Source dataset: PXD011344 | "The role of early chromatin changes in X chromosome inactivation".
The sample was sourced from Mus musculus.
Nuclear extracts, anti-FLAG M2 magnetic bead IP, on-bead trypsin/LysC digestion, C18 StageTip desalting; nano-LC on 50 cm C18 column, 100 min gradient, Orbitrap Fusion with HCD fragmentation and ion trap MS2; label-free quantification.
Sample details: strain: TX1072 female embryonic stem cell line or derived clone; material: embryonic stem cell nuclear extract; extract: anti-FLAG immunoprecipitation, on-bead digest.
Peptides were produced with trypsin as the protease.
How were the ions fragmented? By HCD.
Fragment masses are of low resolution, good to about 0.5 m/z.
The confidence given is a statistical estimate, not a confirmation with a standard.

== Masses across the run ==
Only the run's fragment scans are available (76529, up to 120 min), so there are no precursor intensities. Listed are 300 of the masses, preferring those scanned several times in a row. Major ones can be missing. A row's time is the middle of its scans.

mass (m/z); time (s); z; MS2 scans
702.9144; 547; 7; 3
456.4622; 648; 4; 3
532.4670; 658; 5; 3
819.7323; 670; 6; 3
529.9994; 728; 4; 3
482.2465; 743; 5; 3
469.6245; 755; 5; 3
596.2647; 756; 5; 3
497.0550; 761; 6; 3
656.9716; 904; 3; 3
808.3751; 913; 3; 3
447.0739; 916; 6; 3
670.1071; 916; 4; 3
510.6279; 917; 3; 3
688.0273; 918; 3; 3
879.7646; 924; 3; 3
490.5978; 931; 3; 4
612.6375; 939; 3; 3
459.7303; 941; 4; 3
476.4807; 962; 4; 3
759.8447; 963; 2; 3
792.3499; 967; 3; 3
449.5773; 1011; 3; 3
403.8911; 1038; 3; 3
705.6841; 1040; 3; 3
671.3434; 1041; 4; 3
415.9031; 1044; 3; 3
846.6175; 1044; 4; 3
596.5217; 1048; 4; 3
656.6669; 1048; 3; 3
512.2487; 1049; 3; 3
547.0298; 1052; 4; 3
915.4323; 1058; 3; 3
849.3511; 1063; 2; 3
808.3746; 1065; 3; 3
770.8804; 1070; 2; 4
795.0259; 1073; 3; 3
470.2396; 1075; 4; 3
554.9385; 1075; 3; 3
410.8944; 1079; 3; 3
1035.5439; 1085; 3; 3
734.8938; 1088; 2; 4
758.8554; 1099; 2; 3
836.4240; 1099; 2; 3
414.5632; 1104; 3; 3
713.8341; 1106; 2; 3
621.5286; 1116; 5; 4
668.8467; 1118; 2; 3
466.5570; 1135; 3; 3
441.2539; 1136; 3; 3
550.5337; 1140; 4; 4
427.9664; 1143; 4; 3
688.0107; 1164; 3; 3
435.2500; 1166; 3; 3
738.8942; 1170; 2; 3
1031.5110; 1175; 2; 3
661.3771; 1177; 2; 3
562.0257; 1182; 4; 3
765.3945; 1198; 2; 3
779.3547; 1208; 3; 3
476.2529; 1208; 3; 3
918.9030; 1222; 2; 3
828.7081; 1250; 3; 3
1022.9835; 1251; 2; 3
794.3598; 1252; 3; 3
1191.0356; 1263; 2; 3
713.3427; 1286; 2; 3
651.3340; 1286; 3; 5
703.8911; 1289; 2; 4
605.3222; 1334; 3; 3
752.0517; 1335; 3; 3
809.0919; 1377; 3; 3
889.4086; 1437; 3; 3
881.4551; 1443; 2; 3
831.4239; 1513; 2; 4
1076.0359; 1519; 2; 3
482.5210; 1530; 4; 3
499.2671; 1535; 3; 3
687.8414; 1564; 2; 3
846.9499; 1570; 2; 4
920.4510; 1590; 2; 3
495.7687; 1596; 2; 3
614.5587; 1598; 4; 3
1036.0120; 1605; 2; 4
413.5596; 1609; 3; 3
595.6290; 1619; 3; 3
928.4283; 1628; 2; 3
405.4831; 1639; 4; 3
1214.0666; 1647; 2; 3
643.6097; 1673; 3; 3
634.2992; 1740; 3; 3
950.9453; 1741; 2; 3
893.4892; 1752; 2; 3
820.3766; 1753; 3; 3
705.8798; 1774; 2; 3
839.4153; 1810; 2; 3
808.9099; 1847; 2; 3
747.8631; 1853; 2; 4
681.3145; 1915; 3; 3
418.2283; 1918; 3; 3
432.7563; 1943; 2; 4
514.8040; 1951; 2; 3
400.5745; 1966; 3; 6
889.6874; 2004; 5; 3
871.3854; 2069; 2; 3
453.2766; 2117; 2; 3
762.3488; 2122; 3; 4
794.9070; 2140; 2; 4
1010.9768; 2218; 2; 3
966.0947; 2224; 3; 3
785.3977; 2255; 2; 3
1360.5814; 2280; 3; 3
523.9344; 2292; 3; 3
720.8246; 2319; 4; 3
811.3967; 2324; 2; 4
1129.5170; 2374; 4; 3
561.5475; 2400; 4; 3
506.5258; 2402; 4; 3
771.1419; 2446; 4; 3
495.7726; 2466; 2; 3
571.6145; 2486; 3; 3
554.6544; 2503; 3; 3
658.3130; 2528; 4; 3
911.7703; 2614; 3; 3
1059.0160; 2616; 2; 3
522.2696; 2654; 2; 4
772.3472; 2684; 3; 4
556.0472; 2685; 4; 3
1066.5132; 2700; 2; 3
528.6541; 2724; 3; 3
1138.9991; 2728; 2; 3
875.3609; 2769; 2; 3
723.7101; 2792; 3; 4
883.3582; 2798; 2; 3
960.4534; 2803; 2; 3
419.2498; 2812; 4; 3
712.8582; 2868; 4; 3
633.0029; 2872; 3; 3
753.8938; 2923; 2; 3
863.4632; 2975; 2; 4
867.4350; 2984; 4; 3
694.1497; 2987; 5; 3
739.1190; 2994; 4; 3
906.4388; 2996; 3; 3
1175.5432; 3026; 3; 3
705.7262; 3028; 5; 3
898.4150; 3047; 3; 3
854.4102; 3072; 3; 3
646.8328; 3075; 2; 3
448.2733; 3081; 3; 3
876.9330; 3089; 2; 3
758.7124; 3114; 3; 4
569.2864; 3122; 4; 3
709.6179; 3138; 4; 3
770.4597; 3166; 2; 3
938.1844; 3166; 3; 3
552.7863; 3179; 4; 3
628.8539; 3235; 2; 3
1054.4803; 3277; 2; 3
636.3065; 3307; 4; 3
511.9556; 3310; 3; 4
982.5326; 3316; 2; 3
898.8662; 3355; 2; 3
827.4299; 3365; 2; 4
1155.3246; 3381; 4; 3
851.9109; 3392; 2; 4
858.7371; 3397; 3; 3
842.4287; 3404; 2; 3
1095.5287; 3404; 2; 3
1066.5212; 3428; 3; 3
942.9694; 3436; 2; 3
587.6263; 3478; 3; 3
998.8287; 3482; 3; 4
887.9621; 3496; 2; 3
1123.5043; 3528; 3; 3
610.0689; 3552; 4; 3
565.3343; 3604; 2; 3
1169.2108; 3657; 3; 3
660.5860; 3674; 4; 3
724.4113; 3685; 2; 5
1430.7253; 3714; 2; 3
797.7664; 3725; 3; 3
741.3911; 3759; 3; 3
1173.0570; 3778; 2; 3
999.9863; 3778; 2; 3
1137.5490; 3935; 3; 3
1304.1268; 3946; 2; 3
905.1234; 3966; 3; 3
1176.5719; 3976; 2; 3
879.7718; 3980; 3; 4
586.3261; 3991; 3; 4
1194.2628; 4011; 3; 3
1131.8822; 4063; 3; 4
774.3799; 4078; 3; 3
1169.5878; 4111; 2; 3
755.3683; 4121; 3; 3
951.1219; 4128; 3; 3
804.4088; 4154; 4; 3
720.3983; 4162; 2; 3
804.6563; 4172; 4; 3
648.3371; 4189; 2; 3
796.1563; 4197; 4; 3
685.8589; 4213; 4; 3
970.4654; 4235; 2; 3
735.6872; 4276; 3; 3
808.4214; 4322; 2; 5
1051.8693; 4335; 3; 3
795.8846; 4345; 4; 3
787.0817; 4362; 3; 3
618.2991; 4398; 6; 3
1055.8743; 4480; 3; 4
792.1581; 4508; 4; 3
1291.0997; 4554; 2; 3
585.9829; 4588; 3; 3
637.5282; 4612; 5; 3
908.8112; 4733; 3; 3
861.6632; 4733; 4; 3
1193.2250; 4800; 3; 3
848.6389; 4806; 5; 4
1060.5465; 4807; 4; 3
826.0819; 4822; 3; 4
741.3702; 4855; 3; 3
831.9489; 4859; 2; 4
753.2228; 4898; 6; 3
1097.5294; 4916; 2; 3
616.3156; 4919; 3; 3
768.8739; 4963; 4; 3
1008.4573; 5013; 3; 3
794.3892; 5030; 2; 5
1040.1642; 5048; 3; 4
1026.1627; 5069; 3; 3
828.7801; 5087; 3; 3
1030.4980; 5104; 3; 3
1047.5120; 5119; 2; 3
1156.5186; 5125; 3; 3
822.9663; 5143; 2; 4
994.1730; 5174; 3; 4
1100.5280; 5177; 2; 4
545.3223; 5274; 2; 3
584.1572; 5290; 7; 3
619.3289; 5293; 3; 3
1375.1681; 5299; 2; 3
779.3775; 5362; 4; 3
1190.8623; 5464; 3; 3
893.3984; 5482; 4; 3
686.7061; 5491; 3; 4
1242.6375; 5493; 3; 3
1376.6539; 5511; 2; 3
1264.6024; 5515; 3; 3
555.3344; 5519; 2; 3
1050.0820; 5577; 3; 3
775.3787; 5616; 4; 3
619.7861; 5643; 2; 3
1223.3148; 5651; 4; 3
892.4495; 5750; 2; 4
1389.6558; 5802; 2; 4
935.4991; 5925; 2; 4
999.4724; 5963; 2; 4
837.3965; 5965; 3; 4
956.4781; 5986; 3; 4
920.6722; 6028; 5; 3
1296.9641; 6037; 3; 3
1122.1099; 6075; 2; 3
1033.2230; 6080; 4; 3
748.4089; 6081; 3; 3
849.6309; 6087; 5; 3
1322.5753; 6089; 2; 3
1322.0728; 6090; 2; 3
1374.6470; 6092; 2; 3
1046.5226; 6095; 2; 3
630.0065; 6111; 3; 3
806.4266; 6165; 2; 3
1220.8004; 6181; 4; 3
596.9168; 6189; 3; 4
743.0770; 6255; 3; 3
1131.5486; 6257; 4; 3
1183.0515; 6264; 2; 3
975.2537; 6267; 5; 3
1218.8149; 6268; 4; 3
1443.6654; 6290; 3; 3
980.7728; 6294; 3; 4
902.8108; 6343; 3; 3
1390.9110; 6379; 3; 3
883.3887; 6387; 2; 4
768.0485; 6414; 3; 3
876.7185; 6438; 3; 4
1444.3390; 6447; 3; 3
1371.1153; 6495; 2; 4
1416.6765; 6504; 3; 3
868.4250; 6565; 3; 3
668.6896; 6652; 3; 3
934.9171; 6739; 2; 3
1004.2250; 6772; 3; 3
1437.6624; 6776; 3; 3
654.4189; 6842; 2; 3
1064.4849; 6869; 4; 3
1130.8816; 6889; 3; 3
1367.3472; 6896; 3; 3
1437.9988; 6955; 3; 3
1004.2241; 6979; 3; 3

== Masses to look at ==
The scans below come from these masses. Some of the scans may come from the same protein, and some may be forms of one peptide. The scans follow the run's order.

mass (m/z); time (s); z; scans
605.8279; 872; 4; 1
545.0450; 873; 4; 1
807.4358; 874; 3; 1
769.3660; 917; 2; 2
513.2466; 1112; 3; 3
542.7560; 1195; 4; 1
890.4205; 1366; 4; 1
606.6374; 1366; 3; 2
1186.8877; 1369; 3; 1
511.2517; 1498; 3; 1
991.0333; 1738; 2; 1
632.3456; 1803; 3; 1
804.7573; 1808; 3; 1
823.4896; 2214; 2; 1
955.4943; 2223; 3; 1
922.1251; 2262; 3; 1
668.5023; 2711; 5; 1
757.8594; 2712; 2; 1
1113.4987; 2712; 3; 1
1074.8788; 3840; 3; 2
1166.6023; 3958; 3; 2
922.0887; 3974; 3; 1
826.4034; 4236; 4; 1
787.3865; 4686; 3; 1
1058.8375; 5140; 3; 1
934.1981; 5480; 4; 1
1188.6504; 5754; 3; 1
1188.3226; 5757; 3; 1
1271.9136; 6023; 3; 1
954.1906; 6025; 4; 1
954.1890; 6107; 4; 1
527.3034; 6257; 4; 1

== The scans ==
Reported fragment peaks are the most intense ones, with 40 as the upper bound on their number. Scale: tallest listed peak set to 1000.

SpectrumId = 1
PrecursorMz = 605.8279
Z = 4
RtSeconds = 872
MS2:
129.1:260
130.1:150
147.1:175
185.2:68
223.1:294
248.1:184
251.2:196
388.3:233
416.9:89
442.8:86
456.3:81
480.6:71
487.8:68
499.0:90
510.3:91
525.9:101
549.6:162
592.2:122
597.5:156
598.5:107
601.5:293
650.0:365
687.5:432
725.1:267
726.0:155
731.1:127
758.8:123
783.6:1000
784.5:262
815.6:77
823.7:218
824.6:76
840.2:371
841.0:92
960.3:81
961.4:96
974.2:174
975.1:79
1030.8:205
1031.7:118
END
Interpreted peaks: {"129.1": "y1-H2O", "147.1": "y1", "248.1": "y2", "388.3": "b6^2", "416.9": "b7^2", "456.3": "y4-H2O", "480.6": "b8^2", "487.8": "y13^3", "499.0": "y9^2", "510.3": "b4", "549.6": "y15^3 or b9^2", "601.5": "p-H2O^4", "650.0": "b17^3", "687.5": "b18^3", "725.1": "b19^3", "731.1": "y13^2", "758.8": "b20^3", "823.7": "y15^2", "840.2": "y8", "960.3": "b8", "974.2": "b17^2", "1030.8": "b18^2"}
Peptide call: SRHEHKGQHDPDRPIGVLLTK
Assignment confidence: 99%

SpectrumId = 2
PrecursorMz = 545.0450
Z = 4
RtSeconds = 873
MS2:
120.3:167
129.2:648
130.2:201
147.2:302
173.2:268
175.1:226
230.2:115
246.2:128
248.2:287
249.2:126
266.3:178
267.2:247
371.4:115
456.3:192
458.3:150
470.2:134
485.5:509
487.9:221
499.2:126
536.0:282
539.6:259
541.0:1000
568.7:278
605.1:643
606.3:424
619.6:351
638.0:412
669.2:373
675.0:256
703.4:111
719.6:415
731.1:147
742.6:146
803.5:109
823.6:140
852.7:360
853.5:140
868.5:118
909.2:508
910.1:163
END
Relative to scan 1, the neutral mass is about 243.13 Da lighter. Shared peaks include scan 1's y1, y2, y9^2, y13^2 and y13^3. Moved by the same mass, divided by the ion's charge: that scan's b4 to 267.2 (b2 here), b17^2 to 852.7 (b15^2 here), b18^2 to 909.2 (b16^2 here).
Interpreted peaks: {"129.2": "y1-H2O", "147.2": "y1", "230.2": "y2-H2O", "248.2": "y2", "267.2": "b2", "371.4": "y10^3", "456.3": "y4-H2O", "485.5": "b8^2", "487.9": "y13^3", "499.2": "y9^2", "536.0": "b14^3", "605.1": "y11^2", "638.0": "y17^3", "669.2": "b11^2", "731.1": "y13^2", "823.6": "y15^2 or y8-NH3", "852.7": "b15^2", "909.2": "b16^2"}
Peptide call: HEHKGQHDPDRPIGVLLTK
Assignment confidence: 99%

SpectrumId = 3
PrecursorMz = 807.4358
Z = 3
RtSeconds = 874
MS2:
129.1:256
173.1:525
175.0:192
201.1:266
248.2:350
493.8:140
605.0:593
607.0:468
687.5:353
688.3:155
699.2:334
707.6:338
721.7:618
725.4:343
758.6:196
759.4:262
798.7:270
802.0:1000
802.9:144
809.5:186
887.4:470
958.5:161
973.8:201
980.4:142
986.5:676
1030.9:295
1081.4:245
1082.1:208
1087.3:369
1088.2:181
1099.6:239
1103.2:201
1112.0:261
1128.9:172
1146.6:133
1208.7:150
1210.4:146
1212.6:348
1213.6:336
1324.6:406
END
Same neutral mass as scan 1, at another charge and at about the same time. Shared peaks include that scan's b17^2, b18^2, b18^3, b19^3 and y2.
Interpreted peaks: {"129.1": "y1-H2O", "248.2": "y2", "605.0": "y11^2", "607.0": "b10^2", "687.5": "b18^3", "725.4": "b19^3", "887.4": "y16^2", "973.8": "b17^2", "1030.9": "b18^2", "1087.3": "b19^2", "1128.9": "b20-H2O^2", "1208.7": "y11", "1212.6": "b10", "1213.6": "b10 iso1"}
Peptide call: SRHEHKGQHDPDRPIGVLLTK
Assignment confidence: 90%

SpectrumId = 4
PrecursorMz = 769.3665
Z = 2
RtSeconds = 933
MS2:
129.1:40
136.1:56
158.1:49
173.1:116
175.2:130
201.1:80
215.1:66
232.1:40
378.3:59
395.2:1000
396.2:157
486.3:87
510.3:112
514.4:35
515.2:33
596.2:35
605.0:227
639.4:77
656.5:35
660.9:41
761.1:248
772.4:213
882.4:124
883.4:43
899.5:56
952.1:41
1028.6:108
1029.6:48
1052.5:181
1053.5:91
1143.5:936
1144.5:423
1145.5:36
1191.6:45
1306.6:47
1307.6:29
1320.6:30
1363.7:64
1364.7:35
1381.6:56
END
Interpreted peaks: {"136.1": "imm Y", "158.1": "y1-NH3", "173.1": "a2", "175.2": "y1", "201.1": "b2", "215.1": "y2-NH3", "232.1": "y2", "378.3": "y3-NH3", "395.2": "y3", "396.2": "y3 iso1", "486.3": "b4", "510.3": "y4", "605.0": "y10^2", "656.5": "b6", "882.4": "y7", "883.4": "y7 iso1", "899.5": "b8", "1028.6": "b9", "1029.6": "b9 iso1", "1052.5": "y9", "1053.5": "y9 iso1", "1143.5": "b10", "1144.5": "b10 iso1", "1191.6": "y10-NH3", "1306.6": "b11", "1307.6": "b11 iso1", "1320.6": "y11-NH3", "1363.7": "b12", "1364.7": "b12 iso1"}
Peptide call: SLERGLDQEDYGR
Assignment confidence: 99%

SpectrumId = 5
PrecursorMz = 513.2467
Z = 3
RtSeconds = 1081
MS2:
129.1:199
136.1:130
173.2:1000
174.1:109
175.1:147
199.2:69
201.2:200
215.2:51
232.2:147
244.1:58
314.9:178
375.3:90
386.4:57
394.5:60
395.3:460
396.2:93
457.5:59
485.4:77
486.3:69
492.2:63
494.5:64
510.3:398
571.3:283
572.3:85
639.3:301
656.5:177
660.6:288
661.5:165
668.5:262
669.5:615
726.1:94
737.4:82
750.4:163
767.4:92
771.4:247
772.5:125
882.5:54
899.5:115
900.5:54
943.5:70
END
Same neutral mass as scan 4, in a different charge state, but 2 min later. Recurring here: that scan's b2, b6, b8, y1, y2, y3 and y4.
Interpreted peaks: {"136.1": "imm Y", "173.2": "a2", "175.1": "y1", "201.2": "b2", "215.2": "y2-NH3", "232.2": "y2", "375.3": "y6-H2O^2", "386.4": "b7^2", "395.3": "y3", "396.2": "y3 iso1", "492.2": "y4-H2O", "510.3": "y4", "639.3": "y5", "656.5": "b6", "669.5": "y11^2", "726.1": "y12^2", "750.4": "y6-NH3", "767.4": "y6", "771.4": "b7", "772.5": "b7 iso1", "899.5": "b8", "900.5": "b8 iso1"}
Peptide call: SLERGLDQEDYGR
Assignment confidence: 99%

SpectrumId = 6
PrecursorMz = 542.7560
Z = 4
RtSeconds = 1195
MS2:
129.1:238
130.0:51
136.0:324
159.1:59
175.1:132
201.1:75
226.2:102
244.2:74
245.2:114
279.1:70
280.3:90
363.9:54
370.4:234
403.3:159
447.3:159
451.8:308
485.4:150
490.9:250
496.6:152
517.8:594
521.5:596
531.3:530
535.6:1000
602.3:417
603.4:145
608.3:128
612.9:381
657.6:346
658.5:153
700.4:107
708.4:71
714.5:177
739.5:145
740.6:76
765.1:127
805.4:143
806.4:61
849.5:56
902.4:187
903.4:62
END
Interpreted peaks: {"129.1": "a1", "136.0": "imm Y", "175.1": "y1", "370.4": "y6^2", "403.3": "y3", "517.8": "y9-H2O^2", "531.3": "y4", "602.3": "y5", "603.4": "y5 iso1", "739.5": "y6", "805.4": "y15^2"}
Peptide call: RYCHEVGPCAEALHAQVER
Assignment confidence: 90%

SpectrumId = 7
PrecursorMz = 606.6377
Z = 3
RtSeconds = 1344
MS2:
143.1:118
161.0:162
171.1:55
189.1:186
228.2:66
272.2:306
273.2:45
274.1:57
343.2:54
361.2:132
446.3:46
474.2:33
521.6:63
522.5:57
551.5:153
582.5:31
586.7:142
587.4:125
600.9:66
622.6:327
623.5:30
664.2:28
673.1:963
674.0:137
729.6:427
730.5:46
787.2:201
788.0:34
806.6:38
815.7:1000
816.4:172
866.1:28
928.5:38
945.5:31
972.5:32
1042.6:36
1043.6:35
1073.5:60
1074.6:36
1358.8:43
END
Interpreted peaks: {"161.0": "a2", "171.1": "b2-H2O", "189.1": "b2", "228.2": "b3-H2O", "272.2": "y2", "361.2": "b4", "446.3": "a5", "474.2": "b5", "551.5": "y10^2", "586.7": "y11^2", "600.9": "p-H2O^3", "622.6": "y12^2", "673.1": "y13^2", "729.6": "y14^2", "787.2": "y15^2", "806.6": "y16-H2O^2", "815.7": "y16^2", "866.1": "y17^2", "928.5": "y8-NH3", "945.5": "y8"}
Peptide call: STGDITAAGVTEASREPR
Assignment confidence: 99%

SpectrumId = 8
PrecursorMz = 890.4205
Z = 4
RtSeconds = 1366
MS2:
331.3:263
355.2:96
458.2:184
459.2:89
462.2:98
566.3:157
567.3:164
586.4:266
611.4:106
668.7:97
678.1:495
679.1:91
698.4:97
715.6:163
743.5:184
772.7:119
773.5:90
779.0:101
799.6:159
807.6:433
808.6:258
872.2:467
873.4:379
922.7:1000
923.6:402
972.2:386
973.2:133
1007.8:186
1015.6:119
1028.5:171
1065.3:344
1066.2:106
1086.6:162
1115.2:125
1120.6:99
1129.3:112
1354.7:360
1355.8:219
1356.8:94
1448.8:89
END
Interpreted peaks: {"458.2": "b5-H2O", "586.4": "y6", "678.1": "y14^2", "715.6": "b14^2", "743.5": "y15^2", "772.7": "b15^2", "779.0": "y16^2", "807.6": "y17^2", "872.2": "y18^2 or y27^3", "922.7": "y19^2", "972.2": "y20^2", "1007.8": "y21^2", "1015.6": "b10", "1065.3": "y22^2", "1086.6": "b11", "1129.3": "y23^2", "1354.7": "y14", "1355.8": "y14 iso1"}
Peptide call: SEGTTPEKNAASQQDAVTEGAMPAATGKDQPPSTGK selected as M+1
Assignment confidence: 70%
Next best: SEGTTPEKNAASQQ(deam)DAVTEGAMPAATGKDQPPSTGK (5%); SEGTTPEKNAASQ(deam)QDAVTEGAMPAATGKDQPPSTGK (5%)

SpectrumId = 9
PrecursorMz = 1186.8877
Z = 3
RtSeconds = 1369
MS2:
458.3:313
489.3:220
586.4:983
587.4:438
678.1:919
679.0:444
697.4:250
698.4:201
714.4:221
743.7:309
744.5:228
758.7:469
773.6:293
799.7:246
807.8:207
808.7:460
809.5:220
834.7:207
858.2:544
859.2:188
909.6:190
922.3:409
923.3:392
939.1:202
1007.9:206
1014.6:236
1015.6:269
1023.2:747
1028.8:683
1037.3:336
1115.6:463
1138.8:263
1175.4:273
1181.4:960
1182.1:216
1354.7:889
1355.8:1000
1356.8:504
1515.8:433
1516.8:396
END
Interpreted peaks: {"458.3": "b5-H2O", "489.3": "y5", "586.4": "y6", "587.4": "y6 iso1", "678.1": "y14^2", "697.4": "y7-NH3", "714.4": "y7", "743.7": "y15^2", "773.6": "b15^2", "807.8": "y17^2", "922.3": "y19^2", "1007.9": "y21^2", "1014.6": "y10", "1015.6": "b10", "1028.8": "y31^3 or b21-H2O^2", "1037.3": "b21^2", "1115.6": "y11", "1354.7": "y14"}
Peptide call: SEGTTPEKNAASQQ(deam)DAVTEGAMPAATGKDQPPSTGK
Assignment confidence: 30%
Next best: SEGTTPEKNAASQ(deam)QDAVTEGAMPAATGKDQPPSTGK (30%); SEGTTPEKN(deam)AASQQDAVTEGAMPAATGKDQPPSTGK (15%)
Positional isomers that this scan does not fully resolve.

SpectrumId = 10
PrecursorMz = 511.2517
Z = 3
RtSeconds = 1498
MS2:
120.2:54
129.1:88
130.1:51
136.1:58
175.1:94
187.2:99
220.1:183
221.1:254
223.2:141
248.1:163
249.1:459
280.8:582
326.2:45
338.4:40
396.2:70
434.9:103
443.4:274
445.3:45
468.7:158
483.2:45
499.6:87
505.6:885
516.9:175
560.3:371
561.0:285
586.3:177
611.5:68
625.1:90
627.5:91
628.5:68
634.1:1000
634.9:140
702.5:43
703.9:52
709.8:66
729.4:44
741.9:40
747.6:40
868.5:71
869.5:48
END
Interpreted peaks: {"120.2": "imm F", "175.1": "y1", "223.2": "y3^2", "248.1": "b2-H2O", "249.1": "b2-NH3", "280.8": "y4^2", "338.4": "y5^2", "396.2": "b3-NH3", "443.4": "y7^2", "445.3": "y3", "468.7": "y11^3", "483.2": "b4-NH3", "505.6": "p-H2O^3", "516.9": "y8^2", "560.3": "y4", "625.1": "y10-H2O^2", "634.1": "y10^2", "702.5": "y11^2", "868.5": "y7-NH3", "869.5": "y7-NH3 iso1"}
Peptide call: QHFSFPLDDRNR
Assignment confidence: 99%

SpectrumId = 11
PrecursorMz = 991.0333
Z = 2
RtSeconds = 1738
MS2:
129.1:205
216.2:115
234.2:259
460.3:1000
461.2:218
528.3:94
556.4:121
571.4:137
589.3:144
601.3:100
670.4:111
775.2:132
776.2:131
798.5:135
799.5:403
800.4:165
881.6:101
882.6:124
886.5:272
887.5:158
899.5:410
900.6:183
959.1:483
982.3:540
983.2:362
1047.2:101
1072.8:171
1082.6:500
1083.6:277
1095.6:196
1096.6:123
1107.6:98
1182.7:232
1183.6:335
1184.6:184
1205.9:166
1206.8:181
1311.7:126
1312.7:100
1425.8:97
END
Interpreted peaks: {"129.1": "y1-H2O", "216.2": "y2-H2O", "234.2": "y2", "460.3": "y4", "461.2": "y4 iso1", "528.3": "a5", "556.4": "b5", "571.4": "y5-H2O", "589.3": "y5", "670.4": "b6", "798.5": "b8", "799.5": "y7", "800.4": "y7 iso1", "881.6": "b9-H2O", "882.6": "b9-NH3", "886.5": "y8", "887.5": "y8 iso1", "899.5": "b9", "900.6": "b9 iso1", "982.3": "p-H2O^2", "1082.6": "y10", "1083.6": "y10 iso1", "1095.6": "b11", "1096.6": "b11 iso1", "1182.7": "b12", "1183.6": "y11", "1184.6": "y11 iso1", "1311.7": "y13", "1312.7": "y13 iso1", "1425.8": "y14"}
Peptide call: KLSQVNGATPVSPIEPESK
Assignment confidence: 99%

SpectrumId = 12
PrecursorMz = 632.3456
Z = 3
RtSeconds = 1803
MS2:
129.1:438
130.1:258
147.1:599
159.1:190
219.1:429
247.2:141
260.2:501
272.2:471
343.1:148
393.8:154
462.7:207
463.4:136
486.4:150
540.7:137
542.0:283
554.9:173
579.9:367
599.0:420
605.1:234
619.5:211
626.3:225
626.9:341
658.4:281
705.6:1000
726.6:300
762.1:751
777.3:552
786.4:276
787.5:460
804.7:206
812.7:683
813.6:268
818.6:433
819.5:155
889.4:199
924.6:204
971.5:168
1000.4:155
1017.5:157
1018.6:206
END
Interpreted peaks: {"129.1": "y1-H2O", "147.1": "y1", "159.1": "b2", "260.2": "y2", "272.2": "b3", "343.1": "b4", "462.7": "y8^2", "486.4": "y4", "542.0": "y15^3", "554.9": "b11^2", "579.9": "y16^3", "599.0": "y17^3", "605.1": "y11^2", "619.5": "b12^2", "626.3": "p-H2O^3", "658.4": "y6", "705.6": "b14^2", "726.6": "y13^2", "762.1": "b15^2", "777.3": "y14^2", "787.5": "y7", "812.7": "y15^2", "818.6": "b16^2", "924.6": "y8", "971.5": "b10"}
Peptide call: TGLATKDGNLHEGDIILK
Assignment confidence: 99%

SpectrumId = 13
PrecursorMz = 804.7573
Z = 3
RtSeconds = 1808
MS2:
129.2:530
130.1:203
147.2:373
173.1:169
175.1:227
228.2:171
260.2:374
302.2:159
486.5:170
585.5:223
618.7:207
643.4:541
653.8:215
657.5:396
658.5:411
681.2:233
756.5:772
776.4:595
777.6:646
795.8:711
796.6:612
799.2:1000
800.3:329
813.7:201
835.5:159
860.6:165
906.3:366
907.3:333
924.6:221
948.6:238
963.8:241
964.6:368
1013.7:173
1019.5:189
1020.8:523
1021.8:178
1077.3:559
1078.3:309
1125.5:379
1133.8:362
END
Relative to scan 12, this peptide measures about 517.24 Da heavier. Recurring here: that scan's y1, y2, y4, y6 and y8. Shifted by that mass, divided by the ion's charge: that scan's b4 to 860.6 (b8 here), b11^2 to 813.7 (b15^2 here), b14^2 to 963.8 (b18^2 here), b15^2 to 1020.8 (b19^2 here), b16^2 to 1077.3 (b20^2 here).
Interpreted peaks: {"129.2": "y1-H2O", "147.2": "y1", "260.2": "y2", "486.5": "y4", "643.4": "b18^3", "653.8": "y12-H2O^2 or y12-NH3^2", "658.5": "y6", "799.2": "p-H2O^3", "813.7": "b15^2", "860.6": "b8", "906.3": "b17^2", "924.6": "y8", "963.8": "b18^2", "1019.5": "y9-H2O", "1020.8": "b19^2", "1077.3": "b20^2", "1133.8": "b21^2"}
Peptide call: EMTRTGLATKDGNLHEGDIILK
Assignment confidence: 90%

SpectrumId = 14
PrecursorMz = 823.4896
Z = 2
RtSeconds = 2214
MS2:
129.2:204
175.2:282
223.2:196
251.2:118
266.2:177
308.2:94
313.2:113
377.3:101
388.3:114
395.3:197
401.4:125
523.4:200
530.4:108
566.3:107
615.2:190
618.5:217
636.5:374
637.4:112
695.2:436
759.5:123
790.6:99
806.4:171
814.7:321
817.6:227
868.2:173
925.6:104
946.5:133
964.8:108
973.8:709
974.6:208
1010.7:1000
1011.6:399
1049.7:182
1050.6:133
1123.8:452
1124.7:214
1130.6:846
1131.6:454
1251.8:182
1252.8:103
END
Interpreted peaks: {"175.2": "y1", "377.3": "b3-H2O", "395.3": "b3", "401.4": "y3", "523.4": "b4", "618.5": "b5-H2O", "636.5": "b5", "637.4": "b5 iso1", "695.2": "y12^2", "759.5": "y13^2", "814.7": "p-H2O^2", "946.5": "b8", "1010.7": "y9", "1011.6": "y9 iso1", "1123.8": "y10", "1124.7": "y10 iso1", "1130.6": "b10", "1131.6": "b10 iso1", "1251.8": "y11", "1252.8": "y11 iso1"}
Peptide call: KEHKLPNVALDLLR
Assignment confidence: 99%

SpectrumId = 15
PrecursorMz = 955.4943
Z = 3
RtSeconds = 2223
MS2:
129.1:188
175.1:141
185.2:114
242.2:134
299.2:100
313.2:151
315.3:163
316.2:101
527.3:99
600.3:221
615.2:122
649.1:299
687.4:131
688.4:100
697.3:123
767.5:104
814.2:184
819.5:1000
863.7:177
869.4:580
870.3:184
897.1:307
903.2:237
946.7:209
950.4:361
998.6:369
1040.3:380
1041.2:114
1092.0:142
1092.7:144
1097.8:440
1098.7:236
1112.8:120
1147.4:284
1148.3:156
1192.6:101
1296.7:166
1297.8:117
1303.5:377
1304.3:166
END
Interpreted peaks: {"129.1": "y1-H2O", "242.2": "b3-H2O", "315.3": "y3", "600.3": "y6", "649.1": "y13^2", "687.4": "y7", "767.5": "y16-H2O^2", "869.4": "y27^3", "897.1": "y28-H2O^3", "903.2": "y28^3", "998.6": "y10", "1040.3": "y22^2", "1097.8": "y23^2", "1112.8": "y11", "1147.4": "y24^2", "1296.7": "y13", "1297.8": "y13 iso1", "1303.5": "y27^2"}
Peptide call: ASTPSQVN(deam)GITGAKSPAPSNPTLSPSTPAK
Assignment confidence: 70%

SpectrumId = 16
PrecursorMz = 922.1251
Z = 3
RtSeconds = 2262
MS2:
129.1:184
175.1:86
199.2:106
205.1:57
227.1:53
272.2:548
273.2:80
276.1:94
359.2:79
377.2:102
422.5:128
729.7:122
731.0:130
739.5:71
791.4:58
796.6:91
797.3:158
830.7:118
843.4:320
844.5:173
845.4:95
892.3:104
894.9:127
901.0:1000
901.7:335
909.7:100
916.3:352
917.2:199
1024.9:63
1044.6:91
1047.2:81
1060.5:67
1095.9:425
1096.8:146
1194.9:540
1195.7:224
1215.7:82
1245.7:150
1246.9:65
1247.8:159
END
Against scan 7, the neutral mass is about 946.46 Da heavier. Recurring here: that scan's y2 and y14^2. Shifted by that mass, divided by the ion's charge: scan 7's y12^2 to 1095.9 (y21^2 here).
Interpreted peaks: {"175.1": "y1", "205.1": "b2", "272.2": "y2", "276.1": "b3", "359.2": "b4-H2O", "377.2": "b4", "729.7": "y14^2", "731.0": "y21^3", "797.3": "b16^2", "830.7": "y24^3", "901.7": "b19-H2O^2", "909.7": "y18^2", "916.3": "p-H2O^3", "1044.6": "y9", "1047.2": "y20^2", "1095.9": "y21^2", "1194.9": "y23^2", "1246.9": "b25^2"}
Peptide call: M(ox)GATPTPFKSTGDITAAGVTEASREPR
Assignment confidence: 99%

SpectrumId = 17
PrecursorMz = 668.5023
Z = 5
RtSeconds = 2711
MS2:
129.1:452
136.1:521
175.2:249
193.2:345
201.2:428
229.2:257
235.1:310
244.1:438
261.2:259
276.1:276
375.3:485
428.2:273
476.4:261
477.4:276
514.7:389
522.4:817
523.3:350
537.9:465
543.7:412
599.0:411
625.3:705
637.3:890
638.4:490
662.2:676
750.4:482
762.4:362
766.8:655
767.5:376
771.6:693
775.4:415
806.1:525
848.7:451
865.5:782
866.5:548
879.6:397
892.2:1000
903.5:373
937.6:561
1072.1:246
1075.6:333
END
Interpreted peaks: {"175.2": "y1", "276.1": "y2", "375.3": "y3", "477.4": "b8^2", "522.4": "y4", "523.3": "y4 iso1", "543.7": "b15^3", "599.0": "b11^2", "625.3": "b17^3", "637.3": "y5", "638.4": "y5 iso1", "750.4": "y6", "771.6": "b14^2", "865.5": "y7", "866.5": "y7 iso1", "879.6": "b16^2"}
Peptide call: HQDGHKLHGADTEDSEDQAANCLDLDFVTR selected as M+1
Assignment confidence: 98%

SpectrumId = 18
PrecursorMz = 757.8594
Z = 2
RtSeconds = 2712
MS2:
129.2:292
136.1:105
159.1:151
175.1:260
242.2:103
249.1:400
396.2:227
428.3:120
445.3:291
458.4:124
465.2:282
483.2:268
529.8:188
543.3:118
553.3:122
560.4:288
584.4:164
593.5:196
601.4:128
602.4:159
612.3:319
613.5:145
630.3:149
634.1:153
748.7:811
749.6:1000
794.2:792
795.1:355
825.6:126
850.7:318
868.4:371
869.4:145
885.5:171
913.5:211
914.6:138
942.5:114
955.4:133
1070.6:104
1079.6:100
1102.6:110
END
Against scan 10, this peptide measures about 17.03 Da lighter. Recurring here: scan 10's y1, y3, y4 and y10^2.
Interpreted peaks: {"175.1": "y1", "249.1": "b2", "396.2": "b3", "428.3": "y3-NH3", "445.3": "y3", "465.2": "b4-H2O", "483.2": "b4", "543.3": "y4-NH3", "560.4": "y4", "602.4": "a5", "612.3": "b5-H2O", "630.3": "b5", "634.1": "y10^2", "748.7": "p-H2O^2", "868.4": "y7-NH3", "869.4": "y7-NH3 iso1", "885.5": "y7", "955.4": "b8", "1070.6": "b9", "1102.6": "y9-NH3"}
Peptide call: (pyro)-QHFSFPLDDRNR
Assignment confidence: 99%

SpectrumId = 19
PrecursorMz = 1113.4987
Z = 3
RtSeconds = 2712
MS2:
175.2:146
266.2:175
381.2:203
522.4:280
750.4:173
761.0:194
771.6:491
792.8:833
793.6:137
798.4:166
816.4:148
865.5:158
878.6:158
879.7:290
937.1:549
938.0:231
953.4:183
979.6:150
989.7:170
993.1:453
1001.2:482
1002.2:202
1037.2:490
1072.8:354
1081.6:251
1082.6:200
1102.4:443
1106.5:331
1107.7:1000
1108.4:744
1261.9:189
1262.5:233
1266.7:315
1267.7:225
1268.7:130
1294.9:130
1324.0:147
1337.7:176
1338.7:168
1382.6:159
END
Interpreted peaks: {"175.2": "y1", "266.2": "b2", "381.2": "b3", "522.4": "y4", "750.4": "y6", "771.6": "b14^2", "798.4": "b7-H2O", "816.4": "b7", "865.5": "y7", "879.7": "b16^2", "937.1": "b17^2", "953.4": "b8", "1001.2": "b18^2", "1081.6": "y9 or b10", "1261.9": "y23^2", "1266.7": "y11", "1267.7": "y11 iso1", "1294.9": "b24^2", "1337.7": "y12", "1338.7": "y12 iso1", "1382.6": "y25^2"}
Peptide call: HQDGHKLHGADTEDSEDQAANCLDLDFVTR selected as M+1
Assignment confidence: 75%
Next best: HQDGHKLHGADTEDSEDQ(deam)AANCLDLDFVTR (10%)
Either deamidation, or the instrument picked a heavier isotope.

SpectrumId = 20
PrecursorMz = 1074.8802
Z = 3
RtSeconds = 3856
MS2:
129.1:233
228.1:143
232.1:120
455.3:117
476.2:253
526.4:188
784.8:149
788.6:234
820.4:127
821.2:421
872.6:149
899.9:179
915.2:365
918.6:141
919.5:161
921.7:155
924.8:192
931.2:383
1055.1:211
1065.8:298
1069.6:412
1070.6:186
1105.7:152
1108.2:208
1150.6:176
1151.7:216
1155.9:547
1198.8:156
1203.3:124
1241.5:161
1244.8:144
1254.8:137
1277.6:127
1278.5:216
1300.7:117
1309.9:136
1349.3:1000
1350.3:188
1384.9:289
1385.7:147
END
Interpreted peaks: {"228.1": "b2", "232.1": "y2", "455.3": "b4", "476.2": "y4-H2O", "526.4": "b5", "784.8": "y13^2", "899.9": "y24^3", "921.7": "b9", "1065.8": "b20^2", "1105.7": "b11", "1108.2": "y19^2", "1151.7": "y20^2", "1300.7": "y23^2 or b24^2", "1349.3": "y24^2", "1384.9": "y25^2"}
Peptide call: KVQVAPLQGSPPLSHDDRGFEVIEEFDGR
Assignment confidence: 90%

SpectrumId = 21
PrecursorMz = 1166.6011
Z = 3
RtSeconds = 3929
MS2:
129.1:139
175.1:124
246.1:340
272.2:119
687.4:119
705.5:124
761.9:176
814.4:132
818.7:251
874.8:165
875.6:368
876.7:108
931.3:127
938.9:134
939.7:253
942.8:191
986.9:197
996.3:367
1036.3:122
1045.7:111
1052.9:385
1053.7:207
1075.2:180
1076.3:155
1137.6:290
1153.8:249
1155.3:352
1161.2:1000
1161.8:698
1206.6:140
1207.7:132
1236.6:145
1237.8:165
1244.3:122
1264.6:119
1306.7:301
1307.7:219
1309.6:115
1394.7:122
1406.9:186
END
Against scan 12, the neutral mass is about 1602.77 Da heavier. Shared peaks include that scan's b3, b14^2, b15^2 and b16^2.
Interpreted peaks: {"175.1": "y1", "246.1": "y2", "272.2": "b3", "687.4": "b7", "705.5": "b14^2", "761.9": "b15^2", "818.7": "b16^2", "875.6": "y16^2", "938.9": "b18^2", "986.9": "b19-H2O^2", "1036.3": "y19-H2O^2 or y9", "1052.9": "b20^2 or y29^3", "1137.6": "y10", "1236.6": "y11", "1237.8": "b12", "1264.6": "y23^2", "1394.7": "y13"}
Peptide call: TGLATKDGNLHEGDIILKINGTVTENMSLTDAR
Assignment confidence: 90%

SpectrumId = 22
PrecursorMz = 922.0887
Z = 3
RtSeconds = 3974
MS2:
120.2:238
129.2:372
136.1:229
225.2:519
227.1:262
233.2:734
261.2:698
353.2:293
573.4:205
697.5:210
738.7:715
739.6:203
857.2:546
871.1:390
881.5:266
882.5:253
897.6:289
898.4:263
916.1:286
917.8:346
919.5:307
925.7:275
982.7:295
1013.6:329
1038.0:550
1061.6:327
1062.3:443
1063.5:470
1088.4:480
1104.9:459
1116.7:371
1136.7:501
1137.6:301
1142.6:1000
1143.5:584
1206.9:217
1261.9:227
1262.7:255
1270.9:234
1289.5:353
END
Interpreted peaks: {"120.2": "imm F", "129.2": "y1-H2O", "225.2": "b2", "353.2": "b3", "738.7": "y12^2", "881.5": "b8-NH3", "916.1": "p-H2O^3", "1013.6": "b9", "1136.7": "y9", "1137.6": "y9 iso1", "1142.6": "b10", "1143.5": "b10 iso1", "1206.9": "y20^2", "1261.9": "y21-H2O^2", "1270.9": "y21^2", "1289.5": "b11"}
Peptide call: SHQLTDSEDEFPEITEEMEKEIK
Assignment confidence: 90%

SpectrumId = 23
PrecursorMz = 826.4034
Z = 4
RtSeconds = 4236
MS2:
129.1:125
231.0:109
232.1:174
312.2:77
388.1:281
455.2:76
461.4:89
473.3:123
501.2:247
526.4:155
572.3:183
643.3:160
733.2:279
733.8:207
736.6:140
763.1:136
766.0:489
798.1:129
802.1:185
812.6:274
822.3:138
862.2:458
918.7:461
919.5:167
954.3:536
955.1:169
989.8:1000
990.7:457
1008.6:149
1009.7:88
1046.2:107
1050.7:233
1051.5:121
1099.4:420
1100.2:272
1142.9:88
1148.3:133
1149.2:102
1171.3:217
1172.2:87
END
Interpreted peaks: none
Peptide call: unknown

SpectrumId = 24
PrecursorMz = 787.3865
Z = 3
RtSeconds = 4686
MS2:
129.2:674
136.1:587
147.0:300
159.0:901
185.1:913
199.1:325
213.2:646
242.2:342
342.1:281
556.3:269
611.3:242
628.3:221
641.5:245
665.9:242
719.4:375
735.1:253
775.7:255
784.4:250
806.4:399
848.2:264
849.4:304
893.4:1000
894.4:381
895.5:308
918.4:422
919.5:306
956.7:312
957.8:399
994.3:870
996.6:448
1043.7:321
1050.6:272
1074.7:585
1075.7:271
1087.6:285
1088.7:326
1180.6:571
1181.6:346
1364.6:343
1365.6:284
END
Interpreted peaks: {"136.1": "imm Y", "159.0": "imm W", "185.1": "a2", "213.2": "b2", "342.1": "b3", "556.3": "y4", "641.5": "b6", "719.4": "y5", "806.4": "y6", "893.4": "y7", "894.4": "y7 iso1", "994.3": "y8", "996.6": "b9", "1074.7": "y18^2", "1180.6": "y9 or b11", "1364.6": "y11", "1365.6": "y11 iso1"}
Peptide call: VLEEGLLKNPSWTSSYMCFR
Assignment confidence: 99%

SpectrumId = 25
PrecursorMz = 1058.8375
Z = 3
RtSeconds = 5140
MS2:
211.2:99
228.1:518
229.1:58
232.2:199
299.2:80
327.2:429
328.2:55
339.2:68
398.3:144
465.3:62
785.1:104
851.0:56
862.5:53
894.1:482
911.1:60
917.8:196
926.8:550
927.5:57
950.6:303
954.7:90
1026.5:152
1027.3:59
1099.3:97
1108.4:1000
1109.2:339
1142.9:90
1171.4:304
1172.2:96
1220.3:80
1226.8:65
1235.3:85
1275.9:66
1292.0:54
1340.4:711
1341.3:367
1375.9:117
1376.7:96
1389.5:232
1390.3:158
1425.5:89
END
Interpreted peaks: none
Peptide call: no reliable match

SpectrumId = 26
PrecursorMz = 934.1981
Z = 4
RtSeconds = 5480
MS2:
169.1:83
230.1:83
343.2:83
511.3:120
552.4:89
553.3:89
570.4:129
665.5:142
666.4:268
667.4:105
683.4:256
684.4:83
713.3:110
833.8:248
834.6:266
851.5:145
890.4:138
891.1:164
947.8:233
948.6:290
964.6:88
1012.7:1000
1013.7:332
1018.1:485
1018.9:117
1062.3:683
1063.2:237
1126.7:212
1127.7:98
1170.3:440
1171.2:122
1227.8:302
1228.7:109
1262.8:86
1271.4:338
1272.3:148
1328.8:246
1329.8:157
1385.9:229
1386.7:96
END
Interpreted peaks: {"230.1": "b2", "343.2": "b3", "552.4": "b5-H2O", "570.4": "b5", "665.5": "b6-H2O", "666.4": "b6-NH3", "667.4": "b6-NH3 iso1", "683.4": "b6", "684.4": "b6 iso1", "851.5": "y7 or b8", "890.4": "y15^2", "964.6": "b9", "1012.7": "y17^2", "1018.1": "y27^3", "1062.3": "y18^2", "1126.7": "y19^2", "1170.3": "y20^2", "1227.8": "y21^2", "1262.8": "b12-H2O or y22-NH3^2", "1271.4": "y22^2", "1328.8": "y23^2", "1385.9": "y24^2"}
Peptide call: QTLINIPALNDSDSEVEDISEIESNRSFSPEER
Assignment confidence: 99%

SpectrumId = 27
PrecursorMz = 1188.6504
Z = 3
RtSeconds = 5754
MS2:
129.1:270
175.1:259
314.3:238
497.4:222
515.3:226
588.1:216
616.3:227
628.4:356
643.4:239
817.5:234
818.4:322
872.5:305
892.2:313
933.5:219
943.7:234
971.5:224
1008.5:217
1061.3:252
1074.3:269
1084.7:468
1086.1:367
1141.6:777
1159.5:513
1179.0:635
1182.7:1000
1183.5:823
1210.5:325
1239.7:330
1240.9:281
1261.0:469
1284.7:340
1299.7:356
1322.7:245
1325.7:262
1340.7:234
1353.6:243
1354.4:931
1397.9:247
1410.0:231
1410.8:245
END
Interpreted peaks: {"175.1": "y1", "497.4": "b5-H2O", "515.3": "b5", "616.3": "y5", "643.4": "b6", "817.5": "y21^3", "892.2": "y15^2", "971.5": "y8", "1084.7": "y9", "1182.7": "p-H2O^3", "1261.0": "y22^2", "1284.7": "y11", "1325.7": "y23^2", "1353.6": "y24^2", "1397.9": "y12"}
Peptide call: ATQTLQTLGEAQSKGEHQKELSILELLNTLLR selected as M+1
Assignment confidence: 40%
Next best: ATQTLQTLGEAQ(deam)SKGEHQKELSILELLNTLLR (20%); ATQTLQTLGEAQSKGEHQ(deam)KELSILELLNTLLR (20%)

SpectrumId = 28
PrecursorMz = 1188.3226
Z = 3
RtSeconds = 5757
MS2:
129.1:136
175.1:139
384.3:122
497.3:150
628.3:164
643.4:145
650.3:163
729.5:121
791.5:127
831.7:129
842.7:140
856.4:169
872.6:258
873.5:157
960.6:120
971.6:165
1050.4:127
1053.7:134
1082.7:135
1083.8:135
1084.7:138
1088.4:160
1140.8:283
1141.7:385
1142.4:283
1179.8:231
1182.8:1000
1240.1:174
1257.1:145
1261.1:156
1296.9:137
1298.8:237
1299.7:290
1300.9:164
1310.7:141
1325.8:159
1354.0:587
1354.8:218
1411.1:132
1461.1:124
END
Interpreted peaks: {"175.1": "y1", "384.3": "b4-H2O or y3-NH3", "497.3": "b5-H2O", "643.4": "b6", "729.5": "y6", "842.7": "y7", "960.6": "y16^2", "971.6": "y8", "1053.7": "y18^2", "1084.7": "y9", "1088.4": "y29^3", "1179.8": "y10-H2O", "1240.1": "b23^2", "1261.1": "y22^2", "1296.9": "b24^2", "1354.0": "y24^2", "1461.1": "y26^2"}
Peptide call: ATQTLQTLGEAQSKGEHQKELSILELLNTLLR
Assignment confidence: 90%

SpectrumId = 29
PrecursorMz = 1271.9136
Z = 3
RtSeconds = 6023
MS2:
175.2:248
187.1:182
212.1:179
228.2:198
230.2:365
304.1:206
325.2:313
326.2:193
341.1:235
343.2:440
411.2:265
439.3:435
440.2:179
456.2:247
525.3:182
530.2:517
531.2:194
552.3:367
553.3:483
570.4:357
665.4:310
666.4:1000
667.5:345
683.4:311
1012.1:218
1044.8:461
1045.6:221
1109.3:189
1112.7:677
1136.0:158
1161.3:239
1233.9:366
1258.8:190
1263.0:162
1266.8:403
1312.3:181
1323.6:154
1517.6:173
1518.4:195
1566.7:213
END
Interpreted peaks: none
Peptide call: unidentified

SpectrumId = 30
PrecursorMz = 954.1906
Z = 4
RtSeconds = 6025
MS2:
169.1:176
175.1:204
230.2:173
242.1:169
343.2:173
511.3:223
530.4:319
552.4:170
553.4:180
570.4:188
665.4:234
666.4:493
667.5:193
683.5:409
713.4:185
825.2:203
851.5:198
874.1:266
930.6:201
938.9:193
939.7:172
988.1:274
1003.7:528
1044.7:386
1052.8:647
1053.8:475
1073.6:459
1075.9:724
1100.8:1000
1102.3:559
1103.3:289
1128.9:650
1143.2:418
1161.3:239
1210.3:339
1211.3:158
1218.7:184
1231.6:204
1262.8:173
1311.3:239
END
Interpreted peaks: {"175.1": "y1", "230.2": "b2", "343.2": "b3", "530.4": "y4", "552.4": "b5-H2O or y9-H3PO4^2", "553.4": "b5-NH3", "570.4": "b5", "665.4": "b6-H2O", "666.4": "b6-NH3", "667.5": "b6-NH3 iso1", "683.5": "b6", "825.2": "y14-H3PO4^2", "851.5": "b8", "874.1": "y14^2", "930.6": "y15^2", "938.9": "y16-H3PO4^2", "988.1": "y16^2", "1003.7": "y17-H3PO4^2", "1044.7": "y27^3", "1052.8": "y17^2", "1102.3": "y18^2", "1161.3": "y20-H3PO4^2", "1210.3": "y20^2", "1218.7": "y21-H3PO4^2", "1262.8": "b12-H2O", "1311.3": "y22^2"}
Peptide call: QTLINIPALNDSDSEVEDISEIESNRSFS(ph)PEER
Assignment confidence: 45%
Next best: QTLINIPALNDSDSEVEDIS(ph)EIESNRSFSPEER (25%); QTLINIPALNDSDSEVEDISEIES(ph)NRSFSPEER (15%); QTLINIPALNDSDSEVEDISEIESNRS(ph)FSPEER (10%)
Positional isomers that this scan does not fully resolve.

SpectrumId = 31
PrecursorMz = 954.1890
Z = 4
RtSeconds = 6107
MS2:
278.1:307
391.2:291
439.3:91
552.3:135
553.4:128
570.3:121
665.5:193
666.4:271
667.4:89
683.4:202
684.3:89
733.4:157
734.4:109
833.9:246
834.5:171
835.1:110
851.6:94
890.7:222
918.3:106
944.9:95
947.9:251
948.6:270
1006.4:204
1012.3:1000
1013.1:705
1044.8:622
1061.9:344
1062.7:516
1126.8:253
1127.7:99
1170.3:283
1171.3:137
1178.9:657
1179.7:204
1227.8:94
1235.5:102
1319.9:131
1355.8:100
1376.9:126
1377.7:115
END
Against scan 26, this peptide measures about 79.96 Da heavier. The peaks in common include scan 26's b5, b6, y15^2, y18^2, y19^2, y20^2 and y21^2. Shifted by that mass, divided by the ion's charge: that scan's y27^3 to 1044.8.
Interpreted peaks: {"439.3": "b4-NH3", "552.3": "b5-H2O", "570.3": "b5", "665.5": "b6-H2O", "666.4": "b6-NH3", "667.4": "b6-NH3 iso1", "683.4": "b6", "684.3": "b6 iso1", "833.9": "y14^2", "851.6": "b8 or y7", "890.7": "y15^2", "947.9": "y16^2", "1012.3": "y26^3 or y17^2", "1044.8": "y27^3", "1061.9": "y18^2", "1126.8": "y19^2", "1170.3": "y20^2", "1227.8": "y21^2", "1319.9": "y23-H3PO4^2", "1376.9": "y24-H3PO4^2"}
Peptide call: QTLINIPALNDS(ph)DSEVEDISEIESNRSFSPEER
Assignment confidence: 60%
Next best: QTLINIPALNDSDS(ph)EVEDISEIESNRSFSPEER (20%)
Positional isomers that this scan does not fully resolve.

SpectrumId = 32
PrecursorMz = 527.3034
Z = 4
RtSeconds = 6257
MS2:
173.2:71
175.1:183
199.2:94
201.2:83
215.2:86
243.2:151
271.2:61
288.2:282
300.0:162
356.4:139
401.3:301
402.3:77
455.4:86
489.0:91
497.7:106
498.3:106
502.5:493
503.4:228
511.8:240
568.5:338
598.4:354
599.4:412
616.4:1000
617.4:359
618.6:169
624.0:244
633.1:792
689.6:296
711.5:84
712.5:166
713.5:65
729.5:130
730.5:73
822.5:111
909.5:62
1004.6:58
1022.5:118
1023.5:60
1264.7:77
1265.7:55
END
Compared with scan 28, this peptide measures about 1456.76 Da lighter. Recurring here: that scan's y1 and y6. Shifted by that mass, divided by the ion's charge: scan 28's b23^2 to 511.8 (b9^2 here), b24^2 to 568.5 (b10^2 here).
Interpreted peaks: {"175.1": "y1", "201.2": "y3^2", "271.2": "y2-NH3", "288.2": "y2", "401.3": "y3", "402.3": "y3 iso1", "455.4": "b8^2", "497.7": "b13^3", "502.5": "y4", "511.8": "b9^2", "568.5": "b10^2", "598.4": "y5-H2O", "599.4": "y10^2", "616.4": "y5", "617.4": "y5 iso1", "624.0": "b11-H2O^2", "633.1": "b11^2", "689.6": "b12^2", "711.5": "y6-H2O", "712.5": "y6-NH3", "713.5": "y6-NH3 iso1", "729.5": "y6", "730.5": "y6 iso1", "822.5": "b7", "909.5": "b8", "1004.6": "b9-H2O", "1022.5": "b9", "1023.5": "b9 iso1", "1264.7": "b11", "1265.7": "b11 iso1"}
Peptide call: GEHQKELSILELLNTLLR
Assignment confidence: 99%

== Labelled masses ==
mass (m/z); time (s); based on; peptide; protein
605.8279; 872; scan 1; SRHEHKGQHDPDRPIGVLLTK; Tjp2
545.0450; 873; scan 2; HEHKGQHDPDRPIGVLLTK; Tjp2
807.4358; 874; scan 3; SRHEHKGQHDPDRPIGVLLTK; Tjp2
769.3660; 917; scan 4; SLERGLDQEDYGR; Tjp2
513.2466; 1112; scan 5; SLERGLDQEDYGR; Tjp2
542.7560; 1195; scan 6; RYCHEVGPCAEALHAQVER; Mybbp1a
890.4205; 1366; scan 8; SEGTTPEKNAASQQDAVTEGAMPAATGKDQPPSTGK selected as M+1 (uncertain); Mybbp1a, if the peptide is right
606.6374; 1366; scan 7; STGDITAAGVTEASREPR; Tjp2
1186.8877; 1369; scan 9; SEGTTPEKNAASQQ(deam)DAVTEGAMPAATGKDQPPSTGK (only a guess); Mybbp1a, if the peptide is right
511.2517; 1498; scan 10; QHFSFPLDDRNR; Mybbp1a
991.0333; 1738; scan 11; KLSQVNGATPVSPIEPESK; Mybbp1a
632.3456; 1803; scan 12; TGLATKDGNLHEGDIILK; Tjp2
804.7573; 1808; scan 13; EMTRTGLATKDGNLHEGDIILK; Tjp2
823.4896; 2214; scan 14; KEHKLPNVALDLLR; Mybbp1a
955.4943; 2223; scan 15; ASTPSQVN(deam)GITGAKSPAPSNPTLSPSTPAK (uncertain); Mybbp1a, if the peptide is right
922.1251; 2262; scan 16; M(ox)GATPTPFKSTGDITAAGVTEASREPR; Tjp2
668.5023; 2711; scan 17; HQDGHKLHGADTEDSEDQAANCLDLDFVTR selected as M+1; Mybbp1a
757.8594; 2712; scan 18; (pyro)-QHFSFPLDDRNR; Mybbp1a
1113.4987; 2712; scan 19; HQDGHKLHGADTEDSEDQAANCLDLDFVTR selected as M+1 (uncertain); Mybbp1a
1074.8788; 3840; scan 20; KVQVAPLQGSPPLSHDDRGFEVIEEFDGR; Tjp2
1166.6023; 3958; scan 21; TGLATKDGNLHEGDIILKINGTVTENMSLTDAR; Tjp2
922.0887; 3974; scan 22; SHQLTDSEDEFPEITEEMEKEIK; Senp1
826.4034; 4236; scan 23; unlabelled; -
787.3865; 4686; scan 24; VLEEGLLKNPSWTSSYMCFR; Mybbp1a
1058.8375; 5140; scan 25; unlabelled; -
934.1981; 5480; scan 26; QTLINIPALNDSDSEVEDISEIESNRSFSPEER; Tjp2
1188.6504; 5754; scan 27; ATQTLQTLGEAQSKGEHQKELSILELLNTLLR selected as M+1 (modification uncertain); Mybbp1a
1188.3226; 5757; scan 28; ATQTLQTLGEAQSKGEHQKELSILELLNTLLR; Mybbp1a
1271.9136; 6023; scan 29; unlabelled; -
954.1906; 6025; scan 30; QTLINIPALNDSDSEVEDISEIESNRSFS(ph)PEER (site uncertain); Tjp2
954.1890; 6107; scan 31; QTLINIPALNDS(ph)DSEVEDISEIESNRSFSPEER (site uncertain); Tjp2
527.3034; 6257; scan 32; GEHQKELSILELLNTLLR; Mybbp1a

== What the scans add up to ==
- Scans 1, 2, 3, 4, 5, 7, 12, 13, 16, 20, 21, 26, 30 and 31: 10 peptides of Tight junction protein 2 (Tjp2, Q9Z0U1). These scans cover residues 98-126, 173-185, 272-292, 311-347, 367-399 and 432-458 of its 1167 residues.
- Scans 6, 10, 11, 14, 17, 18, 19, 24, 27, 28 and 32: 8 peptides of Myb-binding protein 1A (Mybbp1a, Q7TPV4). These scans cover residues 258-271, 286-305, 497-508, 888-906, 942-971, 1060-1091 and 1269-1287 of its 1344 residues. Scans 8, 9 and 15 may belong here too.